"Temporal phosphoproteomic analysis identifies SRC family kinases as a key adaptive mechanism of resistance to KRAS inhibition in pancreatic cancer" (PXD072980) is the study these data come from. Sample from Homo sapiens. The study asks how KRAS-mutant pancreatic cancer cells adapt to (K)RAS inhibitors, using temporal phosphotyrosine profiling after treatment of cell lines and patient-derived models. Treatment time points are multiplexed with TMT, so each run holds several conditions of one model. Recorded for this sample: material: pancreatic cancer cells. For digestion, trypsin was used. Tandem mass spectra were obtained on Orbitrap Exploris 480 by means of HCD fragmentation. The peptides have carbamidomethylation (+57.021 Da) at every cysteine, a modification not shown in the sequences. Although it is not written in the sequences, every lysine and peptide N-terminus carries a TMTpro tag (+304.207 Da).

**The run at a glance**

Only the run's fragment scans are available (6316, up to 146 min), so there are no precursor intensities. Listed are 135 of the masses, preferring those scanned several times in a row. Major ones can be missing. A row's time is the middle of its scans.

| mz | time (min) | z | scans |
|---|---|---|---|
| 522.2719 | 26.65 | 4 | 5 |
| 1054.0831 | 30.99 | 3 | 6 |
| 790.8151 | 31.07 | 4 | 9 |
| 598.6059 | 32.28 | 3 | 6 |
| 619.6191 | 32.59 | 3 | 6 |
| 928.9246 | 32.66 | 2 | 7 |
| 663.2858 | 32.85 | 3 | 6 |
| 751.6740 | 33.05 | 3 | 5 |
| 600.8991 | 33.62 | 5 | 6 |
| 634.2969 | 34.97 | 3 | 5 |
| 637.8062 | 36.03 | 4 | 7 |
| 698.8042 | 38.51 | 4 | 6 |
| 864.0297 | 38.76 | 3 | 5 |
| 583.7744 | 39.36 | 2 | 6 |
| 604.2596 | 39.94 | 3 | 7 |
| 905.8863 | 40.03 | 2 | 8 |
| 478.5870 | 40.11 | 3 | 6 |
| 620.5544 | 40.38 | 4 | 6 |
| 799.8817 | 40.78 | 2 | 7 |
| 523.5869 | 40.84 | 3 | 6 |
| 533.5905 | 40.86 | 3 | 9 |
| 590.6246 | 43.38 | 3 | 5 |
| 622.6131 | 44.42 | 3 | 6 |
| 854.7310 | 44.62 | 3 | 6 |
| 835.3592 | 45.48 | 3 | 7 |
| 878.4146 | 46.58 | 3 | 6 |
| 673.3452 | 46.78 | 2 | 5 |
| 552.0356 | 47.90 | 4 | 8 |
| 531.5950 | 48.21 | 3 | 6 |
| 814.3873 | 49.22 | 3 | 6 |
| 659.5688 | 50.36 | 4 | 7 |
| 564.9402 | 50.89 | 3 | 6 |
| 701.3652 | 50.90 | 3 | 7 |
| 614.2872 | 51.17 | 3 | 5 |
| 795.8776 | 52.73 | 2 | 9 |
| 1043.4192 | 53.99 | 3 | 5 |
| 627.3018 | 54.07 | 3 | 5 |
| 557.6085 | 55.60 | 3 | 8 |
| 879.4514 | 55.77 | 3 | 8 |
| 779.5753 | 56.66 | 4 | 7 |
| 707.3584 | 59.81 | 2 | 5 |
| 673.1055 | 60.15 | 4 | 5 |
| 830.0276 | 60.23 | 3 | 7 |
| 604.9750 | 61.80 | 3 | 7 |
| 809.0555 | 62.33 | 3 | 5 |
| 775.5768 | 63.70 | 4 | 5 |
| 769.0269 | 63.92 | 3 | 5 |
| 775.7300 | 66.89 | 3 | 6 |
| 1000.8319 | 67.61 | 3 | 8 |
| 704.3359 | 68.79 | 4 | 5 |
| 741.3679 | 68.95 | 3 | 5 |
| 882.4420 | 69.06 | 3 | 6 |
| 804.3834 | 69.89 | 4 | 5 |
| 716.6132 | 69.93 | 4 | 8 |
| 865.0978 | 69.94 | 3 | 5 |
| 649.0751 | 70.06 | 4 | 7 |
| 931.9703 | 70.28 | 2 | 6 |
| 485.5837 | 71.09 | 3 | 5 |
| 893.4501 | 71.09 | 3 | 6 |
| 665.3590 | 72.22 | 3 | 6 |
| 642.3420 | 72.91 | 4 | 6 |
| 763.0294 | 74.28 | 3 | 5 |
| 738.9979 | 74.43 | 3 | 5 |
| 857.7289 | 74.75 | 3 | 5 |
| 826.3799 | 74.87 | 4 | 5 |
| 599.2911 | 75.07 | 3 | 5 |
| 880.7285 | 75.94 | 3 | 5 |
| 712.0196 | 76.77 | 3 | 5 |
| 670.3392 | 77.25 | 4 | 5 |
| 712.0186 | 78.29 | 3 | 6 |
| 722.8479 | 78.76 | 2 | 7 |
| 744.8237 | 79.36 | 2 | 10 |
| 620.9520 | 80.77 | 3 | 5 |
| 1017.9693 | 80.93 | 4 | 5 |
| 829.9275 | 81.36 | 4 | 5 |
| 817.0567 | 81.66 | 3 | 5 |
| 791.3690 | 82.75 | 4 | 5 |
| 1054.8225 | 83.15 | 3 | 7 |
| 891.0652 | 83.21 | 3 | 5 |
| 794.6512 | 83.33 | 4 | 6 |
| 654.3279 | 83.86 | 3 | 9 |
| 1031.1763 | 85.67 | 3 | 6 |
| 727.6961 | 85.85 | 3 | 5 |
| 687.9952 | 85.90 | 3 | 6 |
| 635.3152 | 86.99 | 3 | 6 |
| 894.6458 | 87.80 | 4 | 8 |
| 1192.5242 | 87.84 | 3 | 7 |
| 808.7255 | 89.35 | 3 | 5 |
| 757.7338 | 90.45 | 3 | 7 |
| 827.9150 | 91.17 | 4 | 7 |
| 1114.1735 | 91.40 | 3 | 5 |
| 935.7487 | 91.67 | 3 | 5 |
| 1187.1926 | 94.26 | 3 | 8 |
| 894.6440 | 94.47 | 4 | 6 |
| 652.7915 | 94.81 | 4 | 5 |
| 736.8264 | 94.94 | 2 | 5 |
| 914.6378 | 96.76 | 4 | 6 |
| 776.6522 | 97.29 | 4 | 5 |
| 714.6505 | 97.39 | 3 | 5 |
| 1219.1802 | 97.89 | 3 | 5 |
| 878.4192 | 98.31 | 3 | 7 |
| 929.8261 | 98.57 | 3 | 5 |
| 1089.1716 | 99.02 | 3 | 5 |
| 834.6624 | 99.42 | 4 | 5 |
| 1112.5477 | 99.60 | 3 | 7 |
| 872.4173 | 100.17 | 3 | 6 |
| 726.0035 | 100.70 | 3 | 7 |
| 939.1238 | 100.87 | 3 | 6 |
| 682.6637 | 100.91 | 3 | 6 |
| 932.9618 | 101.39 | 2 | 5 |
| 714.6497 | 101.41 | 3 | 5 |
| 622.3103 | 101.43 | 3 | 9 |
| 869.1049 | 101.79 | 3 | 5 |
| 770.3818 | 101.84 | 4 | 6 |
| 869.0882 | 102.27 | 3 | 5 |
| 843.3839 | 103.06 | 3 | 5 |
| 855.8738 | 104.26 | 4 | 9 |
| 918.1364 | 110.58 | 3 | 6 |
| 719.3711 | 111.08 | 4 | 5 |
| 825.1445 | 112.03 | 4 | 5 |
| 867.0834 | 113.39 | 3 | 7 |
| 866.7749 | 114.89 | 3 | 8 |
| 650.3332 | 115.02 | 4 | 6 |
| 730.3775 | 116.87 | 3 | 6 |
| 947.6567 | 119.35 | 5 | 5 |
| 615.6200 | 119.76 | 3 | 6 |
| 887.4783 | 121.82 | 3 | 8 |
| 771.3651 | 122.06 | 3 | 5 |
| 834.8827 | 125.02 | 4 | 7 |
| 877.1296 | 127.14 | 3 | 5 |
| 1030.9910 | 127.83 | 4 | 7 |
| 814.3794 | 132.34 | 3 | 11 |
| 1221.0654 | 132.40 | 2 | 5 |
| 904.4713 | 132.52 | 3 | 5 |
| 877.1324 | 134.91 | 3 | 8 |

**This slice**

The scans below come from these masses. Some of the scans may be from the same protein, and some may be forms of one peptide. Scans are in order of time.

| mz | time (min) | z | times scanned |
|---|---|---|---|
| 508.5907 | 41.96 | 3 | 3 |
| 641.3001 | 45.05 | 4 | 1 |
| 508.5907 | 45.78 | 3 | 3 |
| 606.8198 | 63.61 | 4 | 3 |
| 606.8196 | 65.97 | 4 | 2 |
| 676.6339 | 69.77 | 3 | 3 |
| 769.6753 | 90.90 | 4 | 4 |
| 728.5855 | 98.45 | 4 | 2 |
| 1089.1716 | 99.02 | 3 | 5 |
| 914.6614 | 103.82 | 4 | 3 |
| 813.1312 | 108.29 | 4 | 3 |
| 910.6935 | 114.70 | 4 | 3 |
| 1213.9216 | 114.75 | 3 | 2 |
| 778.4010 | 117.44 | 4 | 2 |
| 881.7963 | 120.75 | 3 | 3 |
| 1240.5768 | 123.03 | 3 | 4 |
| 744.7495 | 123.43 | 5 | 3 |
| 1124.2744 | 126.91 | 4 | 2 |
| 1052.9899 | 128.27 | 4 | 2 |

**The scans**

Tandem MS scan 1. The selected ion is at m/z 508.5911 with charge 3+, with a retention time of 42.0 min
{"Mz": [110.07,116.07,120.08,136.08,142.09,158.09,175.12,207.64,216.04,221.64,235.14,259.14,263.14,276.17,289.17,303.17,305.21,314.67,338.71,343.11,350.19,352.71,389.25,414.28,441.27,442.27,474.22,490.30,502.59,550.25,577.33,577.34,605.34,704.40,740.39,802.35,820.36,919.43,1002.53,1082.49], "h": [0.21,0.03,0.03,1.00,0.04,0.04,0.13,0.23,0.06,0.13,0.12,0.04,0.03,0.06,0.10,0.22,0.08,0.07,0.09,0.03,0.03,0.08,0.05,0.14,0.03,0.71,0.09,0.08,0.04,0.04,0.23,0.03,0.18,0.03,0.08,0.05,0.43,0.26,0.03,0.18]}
Hits:
1. HYVY[Phospho]STLTR - 99%
Protein: Protein FAM83B (FAM83B, Q5T0W9)
Peak identities: 110.07 (imm H); 136.08 (imm Y); 158.09 (y1-NH3); 175.12 (y1); 216.04 (imm Y(ph)); 221.64 (b1^2); 235.14 (int YV-CO); 259.14 (y2-NH3); 263.14 (int YV); 276.17 (y2); 303.17 (b2^2); 305.21 (intact tag); 343.11 (int VY[Phospho]); 352.71 (b3^2); 389.25 (y3); 414.28 (a1); 442.27 (b1); 474.22 (b4^2); 490.30 (y4); 502.59 (prec-H2O^3); 577.33 (y5); 577.34 (a2); 605.34 (b2); 704.40 (b3); 802.35 (y6-H2O); 820.36 (y6); 919.43 (y7); 1082.49 (y8)

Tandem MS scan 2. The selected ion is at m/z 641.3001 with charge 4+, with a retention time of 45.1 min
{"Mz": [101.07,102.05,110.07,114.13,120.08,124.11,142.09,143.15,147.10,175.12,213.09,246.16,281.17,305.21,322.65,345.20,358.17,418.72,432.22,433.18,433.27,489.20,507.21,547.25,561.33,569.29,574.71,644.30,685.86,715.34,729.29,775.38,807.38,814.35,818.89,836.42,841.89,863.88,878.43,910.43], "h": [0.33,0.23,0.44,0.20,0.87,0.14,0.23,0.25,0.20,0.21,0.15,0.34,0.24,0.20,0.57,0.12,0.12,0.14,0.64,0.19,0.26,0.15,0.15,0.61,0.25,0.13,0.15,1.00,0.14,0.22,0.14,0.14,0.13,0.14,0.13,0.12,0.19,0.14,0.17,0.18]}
Hits:
1. QQQM[Oxidation]VVAHQY[Phospho]SFAPDGEAR - 99%
Protein: Tensin-3 (TNS3, Q68CZ2)
Peak identities: 101.07 (imm Q); 102.05 (imm E); 110.07 (imm H); 120.08 (imm F); 175.12 (y1); 213.09 (int PD); 246.16 (y2); 305.21 (intact tag); 322.65 (y6^2); 358.17 (y7^2); 432.22 (y4); 433.27 (b1); 547.25 (y5); 561.33 (b2); 644.30 (y6); 685.86 (b9^2); 715.34 (y7); 729.29 (y12^2); 807.38 (b10^2); 814.35 (y14^2); 836.42 (b4); 841.89 (b11-H2O^2); 863.88 (y15^2)

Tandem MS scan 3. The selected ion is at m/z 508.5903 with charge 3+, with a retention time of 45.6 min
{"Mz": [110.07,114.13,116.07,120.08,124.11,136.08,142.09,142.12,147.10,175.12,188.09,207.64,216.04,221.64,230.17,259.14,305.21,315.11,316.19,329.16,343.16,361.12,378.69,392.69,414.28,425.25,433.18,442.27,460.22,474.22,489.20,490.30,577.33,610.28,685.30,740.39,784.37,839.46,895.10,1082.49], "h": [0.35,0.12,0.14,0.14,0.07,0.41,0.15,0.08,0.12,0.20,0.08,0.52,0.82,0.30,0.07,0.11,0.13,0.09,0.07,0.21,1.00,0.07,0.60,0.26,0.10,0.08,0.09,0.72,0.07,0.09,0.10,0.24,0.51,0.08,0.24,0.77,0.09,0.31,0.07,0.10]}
The same precursor as scan 1, but 4 min later. A modification may sit on another residue here, which would move the fragments between the two sites. The peaks in common include scan 1's b1, b1^2, b4^2, y1, y4, y5 and y8.
Hits:
1. HY[Phospho]VYSTLTR - 99%
Protein: Protein FAM83B (FAM83B, Q5T0W9)
Peak identities: 110.07 (imm H); 136.08 (imm Y); 175.12 (y1); 216.04 (imm Y(ph)); 221.64 (b1^2); 259.14 (y2-NH3); 305.21 (intact tag); 316.19 (int TLT); 343.16 (b2^2); 392.69 (b3^2); 414.28 (a1); 442.27 (b1); 474.22 (b4^2); 490.30 (y4); 577.33 (y5); 685.30 (b2); 740.39 (y6); 784.37 (b3); 839.46 (y7); 1082.49 (y8)

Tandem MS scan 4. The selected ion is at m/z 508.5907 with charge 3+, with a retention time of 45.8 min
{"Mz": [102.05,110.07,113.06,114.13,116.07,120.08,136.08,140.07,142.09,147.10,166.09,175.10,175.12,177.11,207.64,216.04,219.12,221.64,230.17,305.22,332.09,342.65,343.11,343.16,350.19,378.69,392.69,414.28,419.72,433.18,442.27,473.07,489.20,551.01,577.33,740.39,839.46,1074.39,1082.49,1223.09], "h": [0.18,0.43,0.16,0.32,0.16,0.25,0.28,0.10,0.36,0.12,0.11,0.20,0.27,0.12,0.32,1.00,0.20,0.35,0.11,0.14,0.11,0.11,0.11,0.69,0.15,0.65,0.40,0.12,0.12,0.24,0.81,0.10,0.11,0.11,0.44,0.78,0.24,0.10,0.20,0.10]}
The same precursor as scan 1, but 4 min later. A modification may sit on another residue here, which would move the fragments between the two sites. Shared peaks include that scan's b1, b1^2, y1, y5 and y8.
Hits:
1. HY[Phospho]VYSTLTR - 99%
Protein: Protein FAM83B (FAM83B, Q5T0W9)
Peak identities: 110.07 (imm H); 136.08 (imm Y); 175.12 (y1); 216.04 (imm Y(ph)); 221.64 (b1^2); 305.22 (intact tag); 343.16 (b2^2); 392.69 (b3^2); 414.28 (a1); 442.27 (b1); 577.33 (y5); 740.39 (y6); 839.46 (y7); 1082.49 (y8)

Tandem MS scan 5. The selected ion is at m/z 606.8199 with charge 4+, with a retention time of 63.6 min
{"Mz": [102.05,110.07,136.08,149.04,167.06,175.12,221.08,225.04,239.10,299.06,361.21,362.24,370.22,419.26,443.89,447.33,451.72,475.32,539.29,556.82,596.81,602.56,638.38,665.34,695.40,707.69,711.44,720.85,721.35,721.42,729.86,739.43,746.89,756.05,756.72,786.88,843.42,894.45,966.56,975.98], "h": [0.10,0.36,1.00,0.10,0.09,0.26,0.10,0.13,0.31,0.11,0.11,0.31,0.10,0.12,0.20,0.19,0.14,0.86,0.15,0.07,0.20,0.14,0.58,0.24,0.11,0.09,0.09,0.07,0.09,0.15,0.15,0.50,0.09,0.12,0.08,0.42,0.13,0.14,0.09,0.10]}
Hits:
1. GIYTLNEHDKY[Phospho]NIR - 99%
Protein: Protein FAM83B (FAM83B, Q5T0W9)
Peak identities: 102.05 (imm E); 110.07 (imm H); 136.08 (imm Y); 175.12 (y1); 362.24 (b1); 443.89 (y7^3); 447.33 (a2); 475.32 (b2); 539.29 (y5^2); 596.81 (y6^2); 602.56 (prec-NH3^4); 638.38 (b3); 665.34 (y7^2); 711.44 (a4); 720.85 (y8-H2O^2); 721.35 (y8-H2O^2 13C); 721.42 (b4-H2O); 729.86 (y8^2); 739.43 (b4); 786.88 (y9^2); 843.42 (y10^2); 966.56 (b6)

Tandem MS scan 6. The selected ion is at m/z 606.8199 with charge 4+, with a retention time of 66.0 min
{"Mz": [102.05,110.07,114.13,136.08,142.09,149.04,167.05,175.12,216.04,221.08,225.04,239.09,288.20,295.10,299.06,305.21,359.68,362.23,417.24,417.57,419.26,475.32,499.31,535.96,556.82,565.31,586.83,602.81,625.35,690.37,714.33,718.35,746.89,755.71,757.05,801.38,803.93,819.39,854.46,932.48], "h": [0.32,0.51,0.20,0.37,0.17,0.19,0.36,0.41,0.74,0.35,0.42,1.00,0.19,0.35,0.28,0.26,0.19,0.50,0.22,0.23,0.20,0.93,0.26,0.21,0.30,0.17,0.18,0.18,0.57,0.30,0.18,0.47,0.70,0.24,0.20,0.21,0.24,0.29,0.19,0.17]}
The same precursor as scan 5, but 2 min later. A modification may sit on another residue here, which would move the fragments between the two sites. Shared peaks include that scan's b1, b2 and y1.
Hits:
1. GIY[Phospho]TLNEHDKYNIR - 99%
Protein: Protein FAM83B (FAM83B, Q5T0W9)
Peak identities: 102.05 (imm E); 110.07 (imm H); 136.08 (imm Y); 175.12 (y1); 216.04 (imm Y(ph)); 288.20 (y2); 305.21 (intact tag); 362.23 (b1); 417.24 (y7^3); 417.57 (y7^3 13C); 475.32 (b2); 499.31 (y5^2); 535.96 (y10^3); 556.82 (y6^2); 565.31 (y4); 625.35 (y7^2); 714.33 (b9^2); 718.35 (b3); 746.89 (y9^2); 801.38 (b4-H2O); 819.39 (b4); 932.48 (b5)

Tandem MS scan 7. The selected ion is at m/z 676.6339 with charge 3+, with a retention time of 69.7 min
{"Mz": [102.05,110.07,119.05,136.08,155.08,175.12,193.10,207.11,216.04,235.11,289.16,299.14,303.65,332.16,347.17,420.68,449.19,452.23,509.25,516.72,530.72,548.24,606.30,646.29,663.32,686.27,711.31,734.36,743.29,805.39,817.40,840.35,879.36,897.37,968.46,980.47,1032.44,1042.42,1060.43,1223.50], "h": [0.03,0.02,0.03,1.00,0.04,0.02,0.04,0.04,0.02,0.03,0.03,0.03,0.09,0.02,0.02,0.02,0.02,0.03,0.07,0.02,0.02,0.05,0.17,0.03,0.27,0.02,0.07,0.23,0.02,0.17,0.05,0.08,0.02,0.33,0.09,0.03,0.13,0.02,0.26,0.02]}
Hits:
1. Y[Phospho]YEGYYAAGPGYGGR - 98%
Protein: Lipoma-preferred partner (LPP, Q93052)
Peak identities: 102.05 (imm E); 136.08 (imm Y); 155.08 (int GP); 175.12 (y1); 207.11 (int YA-CO); 216.04 (imm Y(ph)); 235.11 (int YA); 289.16 (y3); 303.65 (y6^2); 332.16 (y7^2); 452.23 (y4); 509.25 (y5); 548.24 (b1); 606.30 (y6); 646.29 (y7-NH3); 663.32 (y7); 711.31 (b2); 734.36 (y8); 805.39 (y9); 840.35 (b3); 879.36 (b4-H2O); 897.37 (b4); 968.46 (y10); 1032.44 (a5); 1042.42 (b5-H2O); 1060.43 (b5); 1223.50 (b6)

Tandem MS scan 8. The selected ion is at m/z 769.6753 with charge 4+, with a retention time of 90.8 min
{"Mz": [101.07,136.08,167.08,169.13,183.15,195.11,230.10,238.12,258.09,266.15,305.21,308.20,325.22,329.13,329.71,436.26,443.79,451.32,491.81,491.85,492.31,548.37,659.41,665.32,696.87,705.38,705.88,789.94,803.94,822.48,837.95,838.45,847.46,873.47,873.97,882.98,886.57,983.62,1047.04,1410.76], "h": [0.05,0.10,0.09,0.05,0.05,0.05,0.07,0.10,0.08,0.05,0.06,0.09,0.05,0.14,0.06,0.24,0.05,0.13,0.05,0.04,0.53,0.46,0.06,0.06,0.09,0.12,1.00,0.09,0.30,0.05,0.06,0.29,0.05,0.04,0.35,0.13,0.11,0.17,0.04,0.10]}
Hits:
1. KTY[Phospho]ITDPVSAPCAPPLQPK - 90%
Protein: Lipoma-preferred partner (LPP, Q93052)
Peak identities: 101.07 (imm Q); 136.08 (imm Y); 195.11 (int PP); 230.10 (int PC-CO); 258.09 (int PC); 266.15 (int APP); 305.21 (intact tag); 308.20 (int PPL); 329.13 (int APC); 436.26 (int PPLQ); 443.79 (y5^2); 451.32 (y1); 492.31 (y6^2); 548.37 (y2); 659.41 (y3-NH3); 696.87 (b6-H2O^2); 705.88 (b6^2); 803.94 (b8^2); 838.45 (b9-H2O^2); 847.46 (b9^2); 873.97 (b10-H2O^2); 882.98 (b10^2); 886.57 (y5); 983.62 (y6); 1047.04 (b13^2); 1410.76 (b6)

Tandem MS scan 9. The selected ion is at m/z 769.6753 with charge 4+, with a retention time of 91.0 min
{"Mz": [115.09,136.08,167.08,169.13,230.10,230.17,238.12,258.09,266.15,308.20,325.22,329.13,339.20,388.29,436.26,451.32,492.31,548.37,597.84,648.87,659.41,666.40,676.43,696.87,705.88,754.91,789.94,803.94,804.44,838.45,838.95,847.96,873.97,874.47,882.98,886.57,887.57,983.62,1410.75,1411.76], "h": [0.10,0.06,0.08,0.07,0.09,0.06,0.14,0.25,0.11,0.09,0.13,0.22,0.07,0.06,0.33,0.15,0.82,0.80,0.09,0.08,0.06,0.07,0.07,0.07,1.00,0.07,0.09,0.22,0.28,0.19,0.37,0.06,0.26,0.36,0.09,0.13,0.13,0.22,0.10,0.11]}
The same precursor as scan 8 and at about the same time. Recurring here: scan 8's b6^2, b8^2, b10^2, y1, y2, y5, y6 and y6^2.
Hits:
1. KTY[Phospho]ITDPVSAPCAPPLQPK - 99%
Protein: Lipoma-preferred partner (LPP, Q93052)
Peak identities: 136.08 (imm Y); 230.10 (int PC-CO); 258.09 (int PC); 266.15 (int APP); 308.20 (int PPL); 329.13 (int APC); 339.20 (int PLQ); 436.26 (int PPLQ); 451.32 (y1); 492.31 (y6^2); 548.37 (y2); 597.84 (b4^2); 659.41 (y3-NH3); 676.43 (y3); 696.87 (b6-H2O^2); 705.88 (b6^2); 803.94 (b8^2); 804.44 (b8^2 13C); 838.45 (b9-H2O^2); 838.95 (b9-H2O^2 13C); 873.97 (b10-H2O^2); 874.47 (b10-H2O^2 13C); 882.98 (b10^2); 886.57 (y5); 887.57 (y5 13C); 983.62 (y6); 1410.75 (b6); 1411.76 (b6 13C)

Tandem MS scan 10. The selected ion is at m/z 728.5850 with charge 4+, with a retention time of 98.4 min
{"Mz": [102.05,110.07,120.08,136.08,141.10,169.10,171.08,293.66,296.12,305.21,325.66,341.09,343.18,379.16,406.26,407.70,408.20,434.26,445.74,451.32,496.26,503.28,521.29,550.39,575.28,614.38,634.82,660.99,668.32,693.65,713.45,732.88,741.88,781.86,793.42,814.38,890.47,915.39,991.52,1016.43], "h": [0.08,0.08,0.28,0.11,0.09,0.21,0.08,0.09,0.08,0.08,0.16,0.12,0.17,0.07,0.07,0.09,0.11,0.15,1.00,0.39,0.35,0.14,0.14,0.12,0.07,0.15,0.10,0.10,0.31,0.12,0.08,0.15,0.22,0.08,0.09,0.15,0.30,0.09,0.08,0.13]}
Hits:
1. ESM[Oxidation]CSTPAFPVS[Phospho]PETPY[Phospho]VK - 95%
Protein: Tensin-3 (TNS3, Q68CZ2)
Peak identities: 102.05 (imm E); 120.08 (imm F); 136.08 (imm Y); 141.10 (int PA-CO); 169.10 (int PA); 305.21 (intact tag); 341.09 (int PY[Phospho]); 406.26 (a1); 434.26 (b1); 445.74 (y4^2); 451.32 (y1); 496.26 (y5^2); 503.28 (b2-H2O); 521.29 (b2); 550.39 (y2); 668.32 (b3); 741.88 (y10-H3PO4^2); 781.86 (y10-H2O^2); 793.42 (y3); 890.47 (y4); 915.39 (b5); 991.52 (y5); 1016.43 (b6)

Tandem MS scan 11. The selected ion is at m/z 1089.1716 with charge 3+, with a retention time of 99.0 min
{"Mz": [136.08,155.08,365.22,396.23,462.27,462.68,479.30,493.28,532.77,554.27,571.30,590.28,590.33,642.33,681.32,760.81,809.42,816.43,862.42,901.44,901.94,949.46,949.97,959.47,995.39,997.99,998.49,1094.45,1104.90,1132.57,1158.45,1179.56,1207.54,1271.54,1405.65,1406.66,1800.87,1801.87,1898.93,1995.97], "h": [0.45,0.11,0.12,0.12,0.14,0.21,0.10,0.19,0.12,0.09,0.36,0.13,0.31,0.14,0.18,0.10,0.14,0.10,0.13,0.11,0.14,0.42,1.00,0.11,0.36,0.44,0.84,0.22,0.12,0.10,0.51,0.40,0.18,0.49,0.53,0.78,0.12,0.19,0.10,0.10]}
Hits:
1. GGM[Oxidation]DY[Phospho]AYIPPPGLQPEPGYGYAPNQGR - 90%
Protein: Lipoma-preferred partner (LPP, Q93052)
Peak identities: 136.08 (imm Y); 155.08 (int PG); 365.22 (int PPGL); 396.23 (int PGLQ); 462.27 (int PPPGL); 493.28 (int PPGLQ); 554.27 (y5-NH3); 571.30 (y5); 590.28 (y11^2); 590.33 (int PPPGLQ); 642.33 (y6); 681.32 (b4); 862.42 (y8); 949.46 (y18^2); 995.39 (b6); 997.99 (y19^2); 998.49 (y19^2 13C); 1094.45 (b7-CH4SO); 1158.45 (b7); 1179.56 (y11); 1207.54 (b8-CH4SO); 1271.54 (b8); 1405.65 (y13); 1406.66 (y13 13C); 1800.87 (y17); 1801.87 (y17 13C)

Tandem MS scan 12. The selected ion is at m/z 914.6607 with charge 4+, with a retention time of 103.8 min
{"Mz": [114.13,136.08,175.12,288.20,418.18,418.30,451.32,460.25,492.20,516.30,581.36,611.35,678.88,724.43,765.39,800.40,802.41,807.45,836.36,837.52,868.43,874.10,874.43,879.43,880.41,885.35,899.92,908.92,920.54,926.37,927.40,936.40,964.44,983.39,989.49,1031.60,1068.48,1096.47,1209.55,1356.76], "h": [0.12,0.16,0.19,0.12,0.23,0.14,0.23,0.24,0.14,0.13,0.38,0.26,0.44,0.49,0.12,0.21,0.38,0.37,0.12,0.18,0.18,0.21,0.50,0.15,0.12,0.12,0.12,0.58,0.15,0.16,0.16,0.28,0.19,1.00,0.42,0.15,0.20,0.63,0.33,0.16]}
Hits:
1. CEDCGGLLSEGDNQGCY[Phospho]PLDGHILCK - 99%
Protein: Lipoma-preferred partner (LPP, Q93052)
Peak identities: 136.08 (imm Y); 451.32 (y1); 516.30 (y6^2); 611.35 (y2); 678.88 (y9^2); 724.43 (y3); 800.40 (y10^2); 837.52 (y4); 880.41 (y11^2); 899.92 (y12-H2O^2); 908.92 (y12^2); 926.37 (b5); 964.44 (y13-NH3^2); 983.39 (b6); 1031.60 (y6); 1068.48 (a7); 1096.47 (b7); 1209.55 (b8); 1356.76 (y9)

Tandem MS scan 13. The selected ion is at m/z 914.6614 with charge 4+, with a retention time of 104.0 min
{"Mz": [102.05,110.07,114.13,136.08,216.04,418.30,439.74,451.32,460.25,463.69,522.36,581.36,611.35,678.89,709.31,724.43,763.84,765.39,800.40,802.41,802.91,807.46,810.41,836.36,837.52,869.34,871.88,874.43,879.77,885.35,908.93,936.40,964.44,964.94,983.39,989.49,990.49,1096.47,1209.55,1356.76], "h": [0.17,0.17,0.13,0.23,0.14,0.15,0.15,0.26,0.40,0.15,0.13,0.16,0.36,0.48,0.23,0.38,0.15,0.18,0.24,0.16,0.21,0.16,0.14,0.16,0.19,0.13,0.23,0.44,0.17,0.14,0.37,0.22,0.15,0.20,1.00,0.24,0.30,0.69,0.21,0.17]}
Same precursor as scan 12 and at about the same time. Recurring here: that scan's y1, y2, y3, y4, y9, y9^2, y10^2 and y12^2.
Hits:
1. CEDCGGLLSEGDNQGCY[Phospho]PLDGHILCK - 90%
Protein: Lipoma-preferred partner (LPP, Q93052)
Peak identities: 102.05 (imm E); 110.07 (imm H); 136.08 (imm Y); 216.04 (imm Y(ph)); 451.32 (y1); 611.35 (y2); 678.89 (y9^2); 709.31 (b3); 724.43 (y3); 800.40 (y10^2); 837.52 (y4); 869.34 (b4); 908.93 (y12^2); 964.44 (y13-NH3^2); 964.94 (y13-NH3^2 13C); 983.39 (b6); 1096.47 (b7); 1209.55 (b8); 1356.76 (y9)

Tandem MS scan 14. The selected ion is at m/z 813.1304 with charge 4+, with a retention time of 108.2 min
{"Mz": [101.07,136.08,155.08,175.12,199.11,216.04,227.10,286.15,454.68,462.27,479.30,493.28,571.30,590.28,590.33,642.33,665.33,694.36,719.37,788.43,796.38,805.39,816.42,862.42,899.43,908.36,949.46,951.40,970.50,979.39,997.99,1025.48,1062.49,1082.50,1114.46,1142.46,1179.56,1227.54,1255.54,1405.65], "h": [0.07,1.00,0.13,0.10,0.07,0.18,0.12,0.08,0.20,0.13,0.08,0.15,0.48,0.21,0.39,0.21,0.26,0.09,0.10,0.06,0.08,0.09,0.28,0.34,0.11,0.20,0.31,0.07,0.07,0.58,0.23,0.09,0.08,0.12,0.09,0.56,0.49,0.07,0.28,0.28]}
Compared with scan 11, this peptide measures about 16.00 Da lighter. The peaks in common include scan 11's y5, y6, y8, y11, y11^2, y13, y18^2 and y19^2. Moved by the same mass: that scan's b4 to 665.33, b6 to 979.39, b7 to 1142.46, b8 to 1255.54.
Hits:
1. GGMDY[Phospho]AYIPPPGLQPEPGYGYAPNQGR - 99%
Protein: Lipoma-preferred partner (LPP, Q93052)
Peak identities: 101.07 (imm Q); 136.08 (imm Y); 155.08 (int PG); 175.12 (y1); 199.11 (int PE-CO); 216.04 (imm Y(ph)); 227.10 (int PE); 286.15 (y5^2); 462.27 (int PPPGL); 493.28 (int PPGLQ); 571.30 (y5); 590.28 (y11^2); 590.33 (int PPPGLQ); 642.33 (y6); 665.33 (b4); 805.39 (y7); 862.42 (y8); 908.36 (b5); 949.46 (y18^2); 951.40 (a6); 979.39 (b6); 997.99 (y19^2); 1025.48 (y9); 1082.50 (y10); 1114.46 (a7); 1142.46 (b7); 1179.56 (y11); 1227.54 (a8); 1255.54 (b8); 1405.65 (y13)

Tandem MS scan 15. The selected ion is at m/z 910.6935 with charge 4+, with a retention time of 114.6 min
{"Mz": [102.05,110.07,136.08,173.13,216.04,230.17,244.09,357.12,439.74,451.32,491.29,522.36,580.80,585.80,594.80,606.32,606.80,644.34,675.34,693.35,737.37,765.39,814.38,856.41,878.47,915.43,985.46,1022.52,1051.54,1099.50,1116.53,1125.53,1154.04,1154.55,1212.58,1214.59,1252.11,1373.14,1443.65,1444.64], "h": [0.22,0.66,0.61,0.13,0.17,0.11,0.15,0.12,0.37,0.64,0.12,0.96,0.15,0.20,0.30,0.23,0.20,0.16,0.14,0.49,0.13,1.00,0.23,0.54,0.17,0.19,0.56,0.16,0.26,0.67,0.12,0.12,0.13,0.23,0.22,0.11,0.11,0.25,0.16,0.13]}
Hits:
1. WDSYENLSADGEVLHTQGPVDGSLY[Phospho]AK - 99%
Protein: Tensin-3 (TNS3, Q68CZ2)
Peak identities: 102.05 (imm E); 110.07 (imm H); 136.08 (imm Y); 216.04 (imm Y(ph)); 244.09 (int EN); 357.12 (int LY[Phospho]); 439.74 (y4^2); 451.32 (y1); 491.29 (b1); 522.36 (y2); 606.32 (b2); 675.34 (b3-H2O); 693.35 (b3); 765.39 (y3); 856.41 (b4); 878.47 (y4); 985.46 (b5); 1022.52 (y6); 1099.50 (b6); 1116.53 (b17-H2O^2); 1125.53 (b17^2); 1154.04 (b18^2); 1154.55 (b18^2 13C); 1212.58 (b7); 1214.59 (y20^2); 1252.11 (b20^2); 1373.14 (b23-NH3^2)

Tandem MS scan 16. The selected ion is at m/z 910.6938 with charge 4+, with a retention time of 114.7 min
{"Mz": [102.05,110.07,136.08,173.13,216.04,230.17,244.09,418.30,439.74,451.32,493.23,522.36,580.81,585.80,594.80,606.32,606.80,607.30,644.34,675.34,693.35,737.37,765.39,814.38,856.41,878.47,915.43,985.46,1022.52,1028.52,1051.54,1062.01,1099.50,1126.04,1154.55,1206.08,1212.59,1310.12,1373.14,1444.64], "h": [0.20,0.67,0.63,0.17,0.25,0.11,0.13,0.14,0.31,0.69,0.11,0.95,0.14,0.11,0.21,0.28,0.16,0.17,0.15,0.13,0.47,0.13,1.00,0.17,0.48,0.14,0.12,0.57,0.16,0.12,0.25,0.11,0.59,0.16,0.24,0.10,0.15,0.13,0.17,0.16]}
The same precursor as scan 15 and at about the same time. Shared peaks include that scan's b6, b7, y1, y2, y3, y4, y4^2 and y6.
Hits:
1. WDSYENLSADGEVLHTQGPVDGSLY[Phospho]AK - 90%
Protein: Tensin-3 (TNS3, Q68CZ2)
Peak identities: 102.05 (imm E); 110.07 (imm H); 136.08 (imm Y); 216.04 (imm Y(ph)); 244.09 (int EN); 439.74 (y4^2); 451.32 (y1); 522.36 (y2); 606.32 (b2); 675.34 (b3-H2O); 693.35 (b3); 765.39 (y3); 856.41 (b4); 878.47 (y4); 985.46 (b5); 1022.52 (y6); 1099.50 (b6); 1206.08 (y20-NH3^2); 1212.59 (b7); 1373.14 (b23-NH3^2)

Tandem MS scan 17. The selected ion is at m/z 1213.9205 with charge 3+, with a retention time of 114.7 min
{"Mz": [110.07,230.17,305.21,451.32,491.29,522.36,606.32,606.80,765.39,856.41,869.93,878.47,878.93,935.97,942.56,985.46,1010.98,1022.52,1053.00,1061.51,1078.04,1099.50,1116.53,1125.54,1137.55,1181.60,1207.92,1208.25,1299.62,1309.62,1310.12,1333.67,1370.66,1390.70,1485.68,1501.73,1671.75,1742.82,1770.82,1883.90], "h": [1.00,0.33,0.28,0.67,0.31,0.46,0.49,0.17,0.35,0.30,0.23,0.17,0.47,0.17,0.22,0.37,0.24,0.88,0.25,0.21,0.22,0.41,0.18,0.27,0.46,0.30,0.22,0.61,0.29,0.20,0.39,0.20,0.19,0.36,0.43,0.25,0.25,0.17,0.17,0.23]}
The same neutral mass as scan 15, in a different charge state and at about the same time. The peaks in common include scan 15's b5, b6, b17^2, y1, y2, y3, y4 and y6.
Hits:
1. WDSYENLSADGEVLHTQGPVDGSLY[Phospho]AK - 99%
Protein: Tensin-3 (TNS3, Q68CZ2)
Peak identities: 110.07 (imm H); 305.21 (intact tag); 451.32 (y1); 491.29 (b1); 522.36 (y2); 606.32 (b2); 765.39 (y3); 856.41 (b4); 869.93 (y13-H2O^2); 878.47 (y4); 878.93 (y13^2); 985.46 (b5); 1010.98 (b15^2); 1022.52 (y6); 1053.00 (b16-NH3^2); 1061.51 (b16^2); 1078.04 (y17^2); 1099.50 (b6); 1116.53 (b17-H2O^2); 1125.54 (b17^2); 1137.55 (y7); 1207.92 (prec-H2O^3); 1208.25 (prec-NH3^3); 1299.62 (b8); 1309.62 (b21^2); 1310.12 (b21^2 13C); 1333.67 (y9); 1370.66 (b9); 1390.70 (y10); 1485.68 (b10); 1501.73 (y11-NH3); 1671.75 (b12); 1742.82 (a13); 1770.82 (b13); 1883.90 (b14)

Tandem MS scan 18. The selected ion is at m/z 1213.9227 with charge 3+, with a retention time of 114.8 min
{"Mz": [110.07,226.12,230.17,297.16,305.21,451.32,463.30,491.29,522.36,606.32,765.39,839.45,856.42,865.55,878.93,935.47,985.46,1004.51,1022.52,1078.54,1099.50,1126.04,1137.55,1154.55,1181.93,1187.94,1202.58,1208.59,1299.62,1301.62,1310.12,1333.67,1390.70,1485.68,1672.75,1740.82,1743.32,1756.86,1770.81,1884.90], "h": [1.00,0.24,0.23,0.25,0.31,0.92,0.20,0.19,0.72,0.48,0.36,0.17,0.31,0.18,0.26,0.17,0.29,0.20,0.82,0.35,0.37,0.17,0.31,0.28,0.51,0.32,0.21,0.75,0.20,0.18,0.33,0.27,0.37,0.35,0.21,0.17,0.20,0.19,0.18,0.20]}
Same neutral mass as scan 16, at another charge and at about the same time. Recurring here: that scan's b2, b4, b5, b6, y1, y2, y3 and y6.
Hits:
1. WDSYENLSADGEVLHTQGPVDGSLY[Phospho]AK - 99%
Protein: Tensin-3 (TNS3, Q68CZ2)
Peak identities: 110.07 (imm H); 305.21 (intact tag); 451.32 (y1); 463.30 (a1); 491.29 (b1); 522.36 (y2); 606.32 (b2); 765.39 (y3); 856.42 (b4); 878.93 (y13^2); 935.47 (y14^2); 985.46 (b5); 1004.51 (y6-H2O); 1022.52 (y6); 1099.50 (b6); 1137.55 (y7); 1202.58 (b19^2); 1299.62 (b8); 1333.67 (y9); 1390.70 (y10); 1485.68 (b10); 1756.86 (y13); 1770.81 (b13)

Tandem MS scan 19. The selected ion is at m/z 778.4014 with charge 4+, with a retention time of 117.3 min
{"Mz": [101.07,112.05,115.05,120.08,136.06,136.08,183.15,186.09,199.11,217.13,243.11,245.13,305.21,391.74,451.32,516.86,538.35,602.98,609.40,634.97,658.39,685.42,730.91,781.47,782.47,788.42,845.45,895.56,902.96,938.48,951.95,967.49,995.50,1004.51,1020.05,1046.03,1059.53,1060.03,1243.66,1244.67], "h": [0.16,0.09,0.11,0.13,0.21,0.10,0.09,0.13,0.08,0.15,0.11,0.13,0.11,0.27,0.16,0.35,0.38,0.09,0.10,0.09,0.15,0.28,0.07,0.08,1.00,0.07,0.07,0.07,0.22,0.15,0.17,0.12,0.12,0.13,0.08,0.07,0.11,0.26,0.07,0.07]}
Hits:
1. KLS[Phospho]LGQY[Phospho]DNDAGGQLPFSK - 99%
Protein: Tensin-3 (TNS3, Q68CZ2)
Peak identities: 101.07 (imm Q); 115.05 (int GG); 120.08 (imm F); 136.08 (imm Y); 186.09 (int GQ); 217.13 (int PF-CO); 243.11 (int GGQ); 245.13 (int PF); 305.21 (intact tag); 391.74 (y4^2); 451.32 (y1); 516.86 (b4-H3PO4^2); 538.35 (y2); 609.40 (b6-H3PO4^2); 658.39 (b6^2); 685.42 (y3); 730.91 (b7-H3PO4^2); 782.47 (y4); 788.42 (b8-H3PO4^2); 845.45 (b9-H3PO4^2); 895.56 (y5); 902.96 (b10-H3PO4^2); 938.48 (b11-H3PO4^2); 951.95 (b10^2); 995.50 (b13-H3PO4^2); 1059.53 (b14-H3PO4^2); 1060.03 (b14-H3PO4^2 13C)

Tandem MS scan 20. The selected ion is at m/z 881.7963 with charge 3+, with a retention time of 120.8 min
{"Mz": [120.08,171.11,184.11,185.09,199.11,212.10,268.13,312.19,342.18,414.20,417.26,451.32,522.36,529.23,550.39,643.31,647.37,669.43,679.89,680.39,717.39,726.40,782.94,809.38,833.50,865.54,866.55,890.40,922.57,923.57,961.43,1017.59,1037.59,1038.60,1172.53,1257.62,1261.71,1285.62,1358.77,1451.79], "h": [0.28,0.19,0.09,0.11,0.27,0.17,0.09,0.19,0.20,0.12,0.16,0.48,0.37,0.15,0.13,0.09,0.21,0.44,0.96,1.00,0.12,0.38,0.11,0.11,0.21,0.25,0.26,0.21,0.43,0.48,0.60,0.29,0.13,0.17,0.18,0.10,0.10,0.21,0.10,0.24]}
Hits:
1. AGVDY[Phospho]APNLPPFPSPADVK - 99%
Protein: Tensin-3 (TNS3, Q68CZ2)
Peak identities: 120.08 (imm F); 342.18 (int PPF); 417.26 (y5^2); 451.32 (y1); 550.39 (y2); 647.37 (b4); 679.89 (y10^2); 680.39 (y10^2 13C); 833.50 (y5); 890.40 (b5); 961.43 (b6); 1017.59 (y7); 1172.53 (b8); 1257.62 (a9); 1261.71 (y9); 1285.62 (b9); 1358.77 (y10)

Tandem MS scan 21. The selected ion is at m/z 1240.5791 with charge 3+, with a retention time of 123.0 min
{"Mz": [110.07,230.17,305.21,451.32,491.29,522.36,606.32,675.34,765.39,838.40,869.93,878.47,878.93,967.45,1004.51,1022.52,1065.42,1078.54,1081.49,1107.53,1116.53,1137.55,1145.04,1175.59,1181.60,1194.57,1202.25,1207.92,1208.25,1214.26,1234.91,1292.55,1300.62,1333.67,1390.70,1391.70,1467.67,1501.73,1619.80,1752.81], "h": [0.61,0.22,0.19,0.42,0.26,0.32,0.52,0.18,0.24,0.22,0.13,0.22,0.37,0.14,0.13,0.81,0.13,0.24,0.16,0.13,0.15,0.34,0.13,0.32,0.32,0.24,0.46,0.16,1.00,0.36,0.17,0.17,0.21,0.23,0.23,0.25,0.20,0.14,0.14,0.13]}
Against scan 18, the neutral mass is about 79.97 Da heavier. The peaks in common include that scan's y1, y2, y3, y6, y7, y9, y10 and y13^2. Shifted by that mass: that scan's b5 to 1065.42.
Hits:
1. WDS[Phospho]YENLSADGEVLHTQGPVDGSLY[Phospho]AK - 99%
Protein: Tensin-3 (TNS3, Q68CZ2)
Peak identities: 110.07 (imm H); 305.21 (intact tag); 451.32 (y1); 491.29 (b1); 522.36 (y2); 606.32 (b2); 675.34 (b3-H3PO4); 765.39 (y3); 838.40 (b4-H3PO4); 869.93 (y13-H2O^2); 878.47 (y4); 878.93 (y13^2); 967.45 (b5-H3PO4); 1004.51 (y6-H2O); 1022.52 (y6); 1065.42 (b5); 1081.49 (b6-H3PO4); 1116.53 (b17-H3PO4^2); 1137.55 (y7); 1145.04 (b18-H3PO4^2); 1194.57 (b7-H3PO4); 1207.92 (prec-H3PO4^3); 1234.91 (prec-NH3^3); 1292.55 (b7); 1300.62 (b21-H3PO4^2); 1333.67 (y9); 1390.70 (y10); 1391.70 (y10 13C); 1467.67 (b10-H3PO4); 1501.73 (y11-NH3); 1619.80 (y12); 1752.81 (b13-H3PO4)

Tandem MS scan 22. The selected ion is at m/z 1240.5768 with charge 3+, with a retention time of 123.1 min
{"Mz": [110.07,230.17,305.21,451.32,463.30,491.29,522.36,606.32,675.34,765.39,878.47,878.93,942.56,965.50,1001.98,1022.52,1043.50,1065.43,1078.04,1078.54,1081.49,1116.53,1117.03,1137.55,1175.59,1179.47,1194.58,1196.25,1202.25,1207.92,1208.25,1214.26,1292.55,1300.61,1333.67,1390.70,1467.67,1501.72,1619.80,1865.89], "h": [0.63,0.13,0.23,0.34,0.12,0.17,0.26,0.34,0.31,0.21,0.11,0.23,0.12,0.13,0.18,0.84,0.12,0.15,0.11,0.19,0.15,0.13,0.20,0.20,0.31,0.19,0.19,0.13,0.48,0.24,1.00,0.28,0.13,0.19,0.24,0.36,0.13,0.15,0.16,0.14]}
The same precursor as scan 21 and at about the same time. Shared peaks include scan 21's y3, y4, y6, y7, y9, y10, y12 and y13^2.
Hits:
1. WDS[Phospho]YENLSADGEVLHTQGPVDGSLY[Phospho]AK - 99%
Protein: Tensin-3 (TNS3, Q68CZ2)
Peak identities: 110.07 (imm H); 305.21 (intact tag); 451.32 (y1); 463.30 (a1); 491.29 (b1); 522.36 (y2); 606.32 (b2); 675.34 (b3-H3PO4); 765.39 (y3); 878.47 (y4); 878.93 (y13^2); 965.50 (y5); 1001.98 (b15-H3PO4^2); 1022.52 (y6); 1065.43 (b5); 1078.04 (y17^2); 1078.54 (y17^2 13C); 1081.49 (b6-H3PO4); 1116.53 (b17-H3PO4^2); 1117.03 (b17-H3PO4^2 13C); 1137.55 (y7); 1179.47 (b6); 1194.58 (b7-H3PO4); 1207.92 (prec-H3PO4^3); 1208.25 (prec-H3PO4^3 13C); 1292.55 (b7); 1300.61 (b21-H3PO4^2); 1333.67 (y9); 1390.70 (y10); 1467.67 (b10-H3PO4); 1501.72 (y11-NH3); 1619.80 (y12); 1865.89 (b14-H3PO4)

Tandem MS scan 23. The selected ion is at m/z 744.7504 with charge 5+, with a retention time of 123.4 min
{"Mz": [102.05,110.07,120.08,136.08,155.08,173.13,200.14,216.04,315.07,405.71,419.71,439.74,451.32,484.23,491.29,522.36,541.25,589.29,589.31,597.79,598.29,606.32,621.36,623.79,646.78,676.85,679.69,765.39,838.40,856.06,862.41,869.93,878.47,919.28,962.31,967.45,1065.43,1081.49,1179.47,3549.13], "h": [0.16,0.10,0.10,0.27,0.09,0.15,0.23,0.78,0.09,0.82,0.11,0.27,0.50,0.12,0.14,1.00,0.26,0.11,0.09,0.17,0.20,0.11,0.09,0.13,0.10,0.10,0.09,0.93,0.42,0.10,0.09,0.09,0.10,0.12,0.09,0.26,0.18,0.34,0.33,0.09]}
Same neutral mass as scan 21, at another charge and at about the same time. Shared peaks include that scan's b1, b2, b5, y1, y2, y3 and y4.
Hits:
1. WDS[Phospho]YENLSADGEVLHTQGPVDGSLY[Phospho]AK - 90%
Protein: Tensin-3 (TNS3, Q68CZ2)
Peak identities: 102.05 (imm E); 110.07 (imm H); 136.08 (imm Y); 155.08 (int GP); 216.04 (imm Y(ph)); 315.07 (int Y[Phospho]A); 439.74 (y4^2); 451.32 (y1); 491.29 (b1); 522.36 (y2); 606.32 (b2); 765.39 (y3); 838.40 (b4-H3PO4); 869.93 (y13-H2O^2); 878.47 (y4); 967.45 (b5-H3PO4); 1065.43 (b5); 1081.49 (b6-H3PO4); 1179.47 (b6)

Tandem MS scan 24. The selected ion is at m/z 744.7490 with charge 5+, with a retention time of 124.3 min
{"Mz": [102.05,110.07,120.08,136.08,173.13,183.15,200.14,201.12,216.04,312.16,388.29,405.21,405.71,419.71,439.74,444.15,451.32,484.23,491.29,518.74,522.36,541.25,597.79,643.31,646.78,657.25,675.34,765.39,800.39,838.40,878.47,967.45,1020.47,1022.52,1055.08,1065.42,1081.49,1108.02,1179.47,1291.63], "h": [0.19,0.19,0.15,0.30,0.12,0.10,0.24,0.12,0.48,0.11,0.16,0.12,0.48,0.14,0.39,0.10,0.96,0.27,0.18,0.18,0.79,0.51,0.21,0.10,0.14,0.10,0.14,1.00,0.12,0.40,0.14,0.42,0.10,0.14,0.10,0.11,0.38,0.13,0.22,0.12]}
The same neutral mass as scan 22, in a different charge state. Shared peaks include that scan's b1, b5, b6, y1, y2, y3, y4 and y6.
Hits:
1. WDS[Phospho]YENLSADGEVLHTQGPVDGSLY[Phospho]AK - 90%
Protein: Tensin-3 (TNS3, Q68CZ2)
Peak identities: 102.05 (imm E); 110.07 (imm H); 136.08 (imm Y); 173.13 (int LS-CO); 201.12 (int LS); 216.04 (imm Y(ph)); 312.16 (int PVD); 439.74 (y4^2); 444.15 (int SLY[Phospho]); 451.32 (y1); 491.29 (b1); 522.36 (y2); 675.34 (b3-H3PO4); 765.39 (y3); 838.40 (b4-H3PO4); 878.47 (y4); 967.45 (b5-H3PO4); 1022.52 (y6); 1065.42 (b5); 1081.49 (b6-H3PO4); 1179.47 (b6)

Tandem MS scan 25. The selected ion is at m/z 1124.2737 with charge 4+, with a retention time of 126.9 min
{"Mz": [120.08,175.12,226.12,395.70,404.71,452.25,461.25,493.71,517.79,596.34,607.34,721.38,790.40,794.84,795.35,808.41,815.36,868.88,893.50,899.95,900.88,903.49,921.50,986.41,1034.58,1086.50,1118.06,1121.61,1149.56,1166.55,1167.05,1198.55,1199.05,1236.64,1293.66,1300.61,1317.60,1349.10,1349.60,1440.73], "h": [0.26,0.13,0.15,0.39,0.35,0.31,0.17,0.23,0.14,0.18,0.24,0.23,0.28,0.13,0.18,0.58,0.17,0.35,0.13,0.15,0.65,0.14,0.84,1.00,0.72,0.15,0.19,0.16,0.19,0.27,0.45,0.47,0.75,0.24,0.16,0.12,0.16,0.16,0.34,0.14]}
Hits:
1. SSQNSLLSDGFGSNVGEDPQGTLVPDLGLGM[Oxidation]DGPY[Phospho]ERER - 90%
Protein: Tensin-3 (TNS3, Q68CZ2)
Peak identities: 120.08 (imm F); 175.12 (y1); 226.12 (int PQ); 493.71 (y7^2); 596.34 (int PQGTLV); 607.34 (b3); 721.38 (b4); 790.40 (b5-H2O); 794.84 (y13^2); 795.35 (y13^2 13C); 808.41 (b5); 868.88 (y15-CH4SO^2); 893.50 (a6); 900.88 (y15^2); 903.49 (b6-H2O); 921.50 (b6); 986.41 (y7); 1034.58 (b7); 1121.61 (b8); 1166.55 (y21-CH4SO^2); 1167.05 (y21-CH4SO^2 13C); 1198.55 (y21^2); 1199.05 (y21^2 13C); 1236.64 (b9); 1293.66 (b10); 1349.10 (y24^2); 1349.60 (y24^2 13C); 1440.73 (b11)

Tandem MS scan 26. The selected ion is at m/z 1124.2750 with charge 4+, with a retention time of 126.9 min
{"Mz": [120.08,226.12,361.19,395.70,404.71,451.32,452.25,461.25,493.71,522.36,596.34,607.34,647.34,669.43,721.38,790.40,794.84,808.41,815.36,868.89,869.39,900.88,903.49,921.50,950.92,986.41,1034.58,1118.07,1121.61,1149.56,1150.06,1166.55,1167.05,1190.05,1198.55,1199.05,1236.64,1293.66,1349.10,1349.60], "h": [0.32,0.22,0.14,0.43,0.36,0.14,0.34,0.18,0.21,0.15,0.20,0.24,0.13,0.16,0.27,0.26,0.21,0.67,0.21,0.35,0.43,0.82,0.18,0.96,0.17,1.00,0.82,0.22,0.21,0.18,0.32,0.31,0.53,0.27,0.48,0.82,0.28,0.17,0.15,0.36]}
The same precursor as scan 25 and at about the same time. Recurring here: scan 25's b9, b10, y7, y7^2, y13^2, y15^2, y21^2 and y24^2.
Hits:
1. SSQNSLLSDGFGSNVGEDPQGTLVPDLGLGM[Oxidation]DGPY[Phospho]ERER - 90%
Protein: Tensin-3 (TNS3, Q68CZ2)
Peak identities: 120.08 (imm F); 226.12 (int PQ); 493.71 (y7^2); 596.34 (int PQGTLV); 607.34 (b3); 721.38 (b4); 790.40 (b5-H2O); 794.84 (y13^2); 808.41 (b5); 868.89 (y15-CH4SO^2); 869.39 (y15-CH4SO^2 13C); 900.88 (y15^2); 903.49 (b6-H2O); 921.50 (b6); 986.41 (y7); 1034.58 (b7); 1121.61 (b8); 1166.55 (y21-CH4SO^2); 1167.05 (y21-CH4SO^2 13C); 1190.05 (y21-NH3^2); 1198.55 (y21^2); 1199.05 (y21^2 13C); 1236.64 (b9); 1293.66 (b10); 1349.10 (y24^2); 1349.60 (y24^2 13C)

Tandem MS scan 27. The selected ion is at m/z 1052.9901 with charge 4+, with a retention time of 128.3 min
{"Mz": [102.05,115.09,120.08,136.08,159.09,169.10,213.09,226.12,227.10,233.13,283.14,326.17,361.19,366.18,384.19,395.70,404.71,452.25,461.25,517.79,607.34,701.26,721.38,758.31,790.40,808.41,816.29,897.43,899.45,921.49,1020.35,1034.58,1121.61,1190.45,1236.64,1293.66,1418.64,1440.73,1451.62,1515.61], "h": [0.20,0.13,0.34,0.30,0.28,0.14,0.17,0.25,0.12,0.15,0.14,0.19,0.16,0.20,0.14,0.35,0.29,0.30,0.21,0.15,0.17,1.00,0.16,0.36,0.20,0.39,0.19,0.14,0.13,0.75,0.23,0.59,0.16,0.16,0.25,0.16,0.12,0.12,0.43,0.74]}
Against scan 25, this peptide measures about 285.13 Da lighter. The peaks in common include that scan's b4, b5, b6, b7, b8, b9, b10 and b11. Shifted by that mass, divided by the ion's charge: that scan's y7 to 701.26 (y5 here), y15^2 to 758.31 (y13^2 here).
Hits:
1. SSQNSLLSDGFGSNVGEDPQGTLVPDLGLGM[Oxidation]DGPY[Phospho]ER - 90%
Protein: Tensin-3 (TNS3, Q68CZ2)
Peak identities: 102.05 (imm E); 120.08 (imm F); 136.08 (imm Y); 213.09 (int DP); 226.12 (int PQ); 283.14 (int PQG); 326.17 (int PDL); 384.19 (int PQGT); 607.34 (b3); 701.26 (y5); 721.38 (b4); 758.31 (y13^2); 790.40 (b5-H2O); 808.41 (b5); 816.29 (y6); 921.49 (b6); 1020.35 (y8); 1034.58 (b7); 1121.61 (b8); 1190.45 (y10); 1236.64 (b9); 1293.66 (b10); 1440.73 (b11); 1451.62 (y13-CH4SO); 1515.61 (y13)

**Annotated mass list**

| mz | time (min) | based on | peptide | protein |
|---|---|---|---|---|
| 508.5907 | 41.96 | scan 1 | HYVY[Phospho]STLTR | FAM83B |
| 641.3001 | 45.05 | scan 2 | QQQM[Oxidation]VVAHQY[Phospho]SFAPDGEAR | TNS3 |
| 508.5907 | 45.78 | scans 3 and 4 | HY[Phospho]VYSTLTR | FAM83B |
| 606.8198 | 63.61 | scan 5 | GIYTLNEHDKY[Phospho]NIR | FAM83B |
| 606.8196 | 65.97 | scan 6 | GIY[Phospho]TLNEHDKYNIR | FAM83B |
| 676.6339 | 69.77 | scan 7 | Y[Phospho]YEGYYAAGPGYGGR | LPP |
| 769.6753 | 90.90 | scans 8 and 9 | KTY[Phospho]ITDPVSAPCAPPLQPK | LPP |
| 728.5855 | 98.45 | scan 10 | ESM[Oxidation]CSTPAFPVS[Phospho]PETPY[Phospho]VK | TNS3 |
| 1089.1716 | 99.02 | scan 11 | GGM[Oxidation]DY[Phospho]AYIPPPGLQPEPGYGYAPNQGR | LPP |
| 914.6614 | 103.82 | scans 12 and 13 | CEDCGGLLSEGDNQGCY[Phospho]PLDGHILCK | LPP |
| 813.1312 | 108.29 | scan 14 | GGMDY[Phospho]AYIPPPGLQPEPGYGYAPNQGR | LPP |
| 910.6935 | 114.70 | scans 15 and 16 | WDSYENLSADGEVLHTQGPVDGSLY[Phospho]AK | TNS3 |
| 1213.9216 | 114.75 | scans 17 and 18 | WDSYENLSADGEVLHTQGPVDGSLY[Phospho]AK | TNS3 |
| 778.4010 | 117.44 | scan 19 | KLS[Phospho]LGQY[Phospho]DNDAGGQLPFSK | TNS3 |
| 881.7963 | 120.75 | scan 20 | AGVDY[Phospho]APNLPPFPSPADVK | TNS3 |
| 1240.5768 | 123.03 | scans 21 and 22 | WDS[Phospho]YENLSADGEVLHTQGPVDGSLY[Phospho]AK | TNS3 |
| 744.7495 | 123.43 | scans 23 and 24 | WDS[Phospho]YENLSADGEVLHTQGPVDGSLY[Phospho]AK | TNS3 |
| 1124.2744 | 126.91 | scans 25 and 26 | SSQNSLLSDGFGSNVGEDPQGTLVPDLGLGM[Oxidation]DGPY[Phospho]ERER | TNS3 |
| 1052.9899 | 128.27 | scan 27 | SSQNSLLSDGFGSNVGEDPQGTLVPDLGLGM[Oxidation]DGPY[Phospho]ER | TNS3 |

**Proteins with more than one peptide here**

- Scans 1, 3, 4, 5 and 6: 2 peptides of Protein FAM83B (FAM83B, Q5T0W9). These scans cover residues 341-354 and 682-690 of its 1011 residues.
- Scans 2, 10, 15, 16, 17, 18, 19, 20, 21, 22, 23, 24, 25, 26 and 27: 7 peptides of Tensin-3 (TNS3, Q68CZ2). These scans cover residues 330-356, 515-553, 592-610, 774-792, 798-816 and 839-857 of its 1445 residues.
- Scans 7, 8, 9, 11, 12, 13 and 14: 4 peptides of Lipoma-preferred partner (LPP, Q93052). These scans cover residues 269-310, 353-371 and 569-594 of its 612 residues.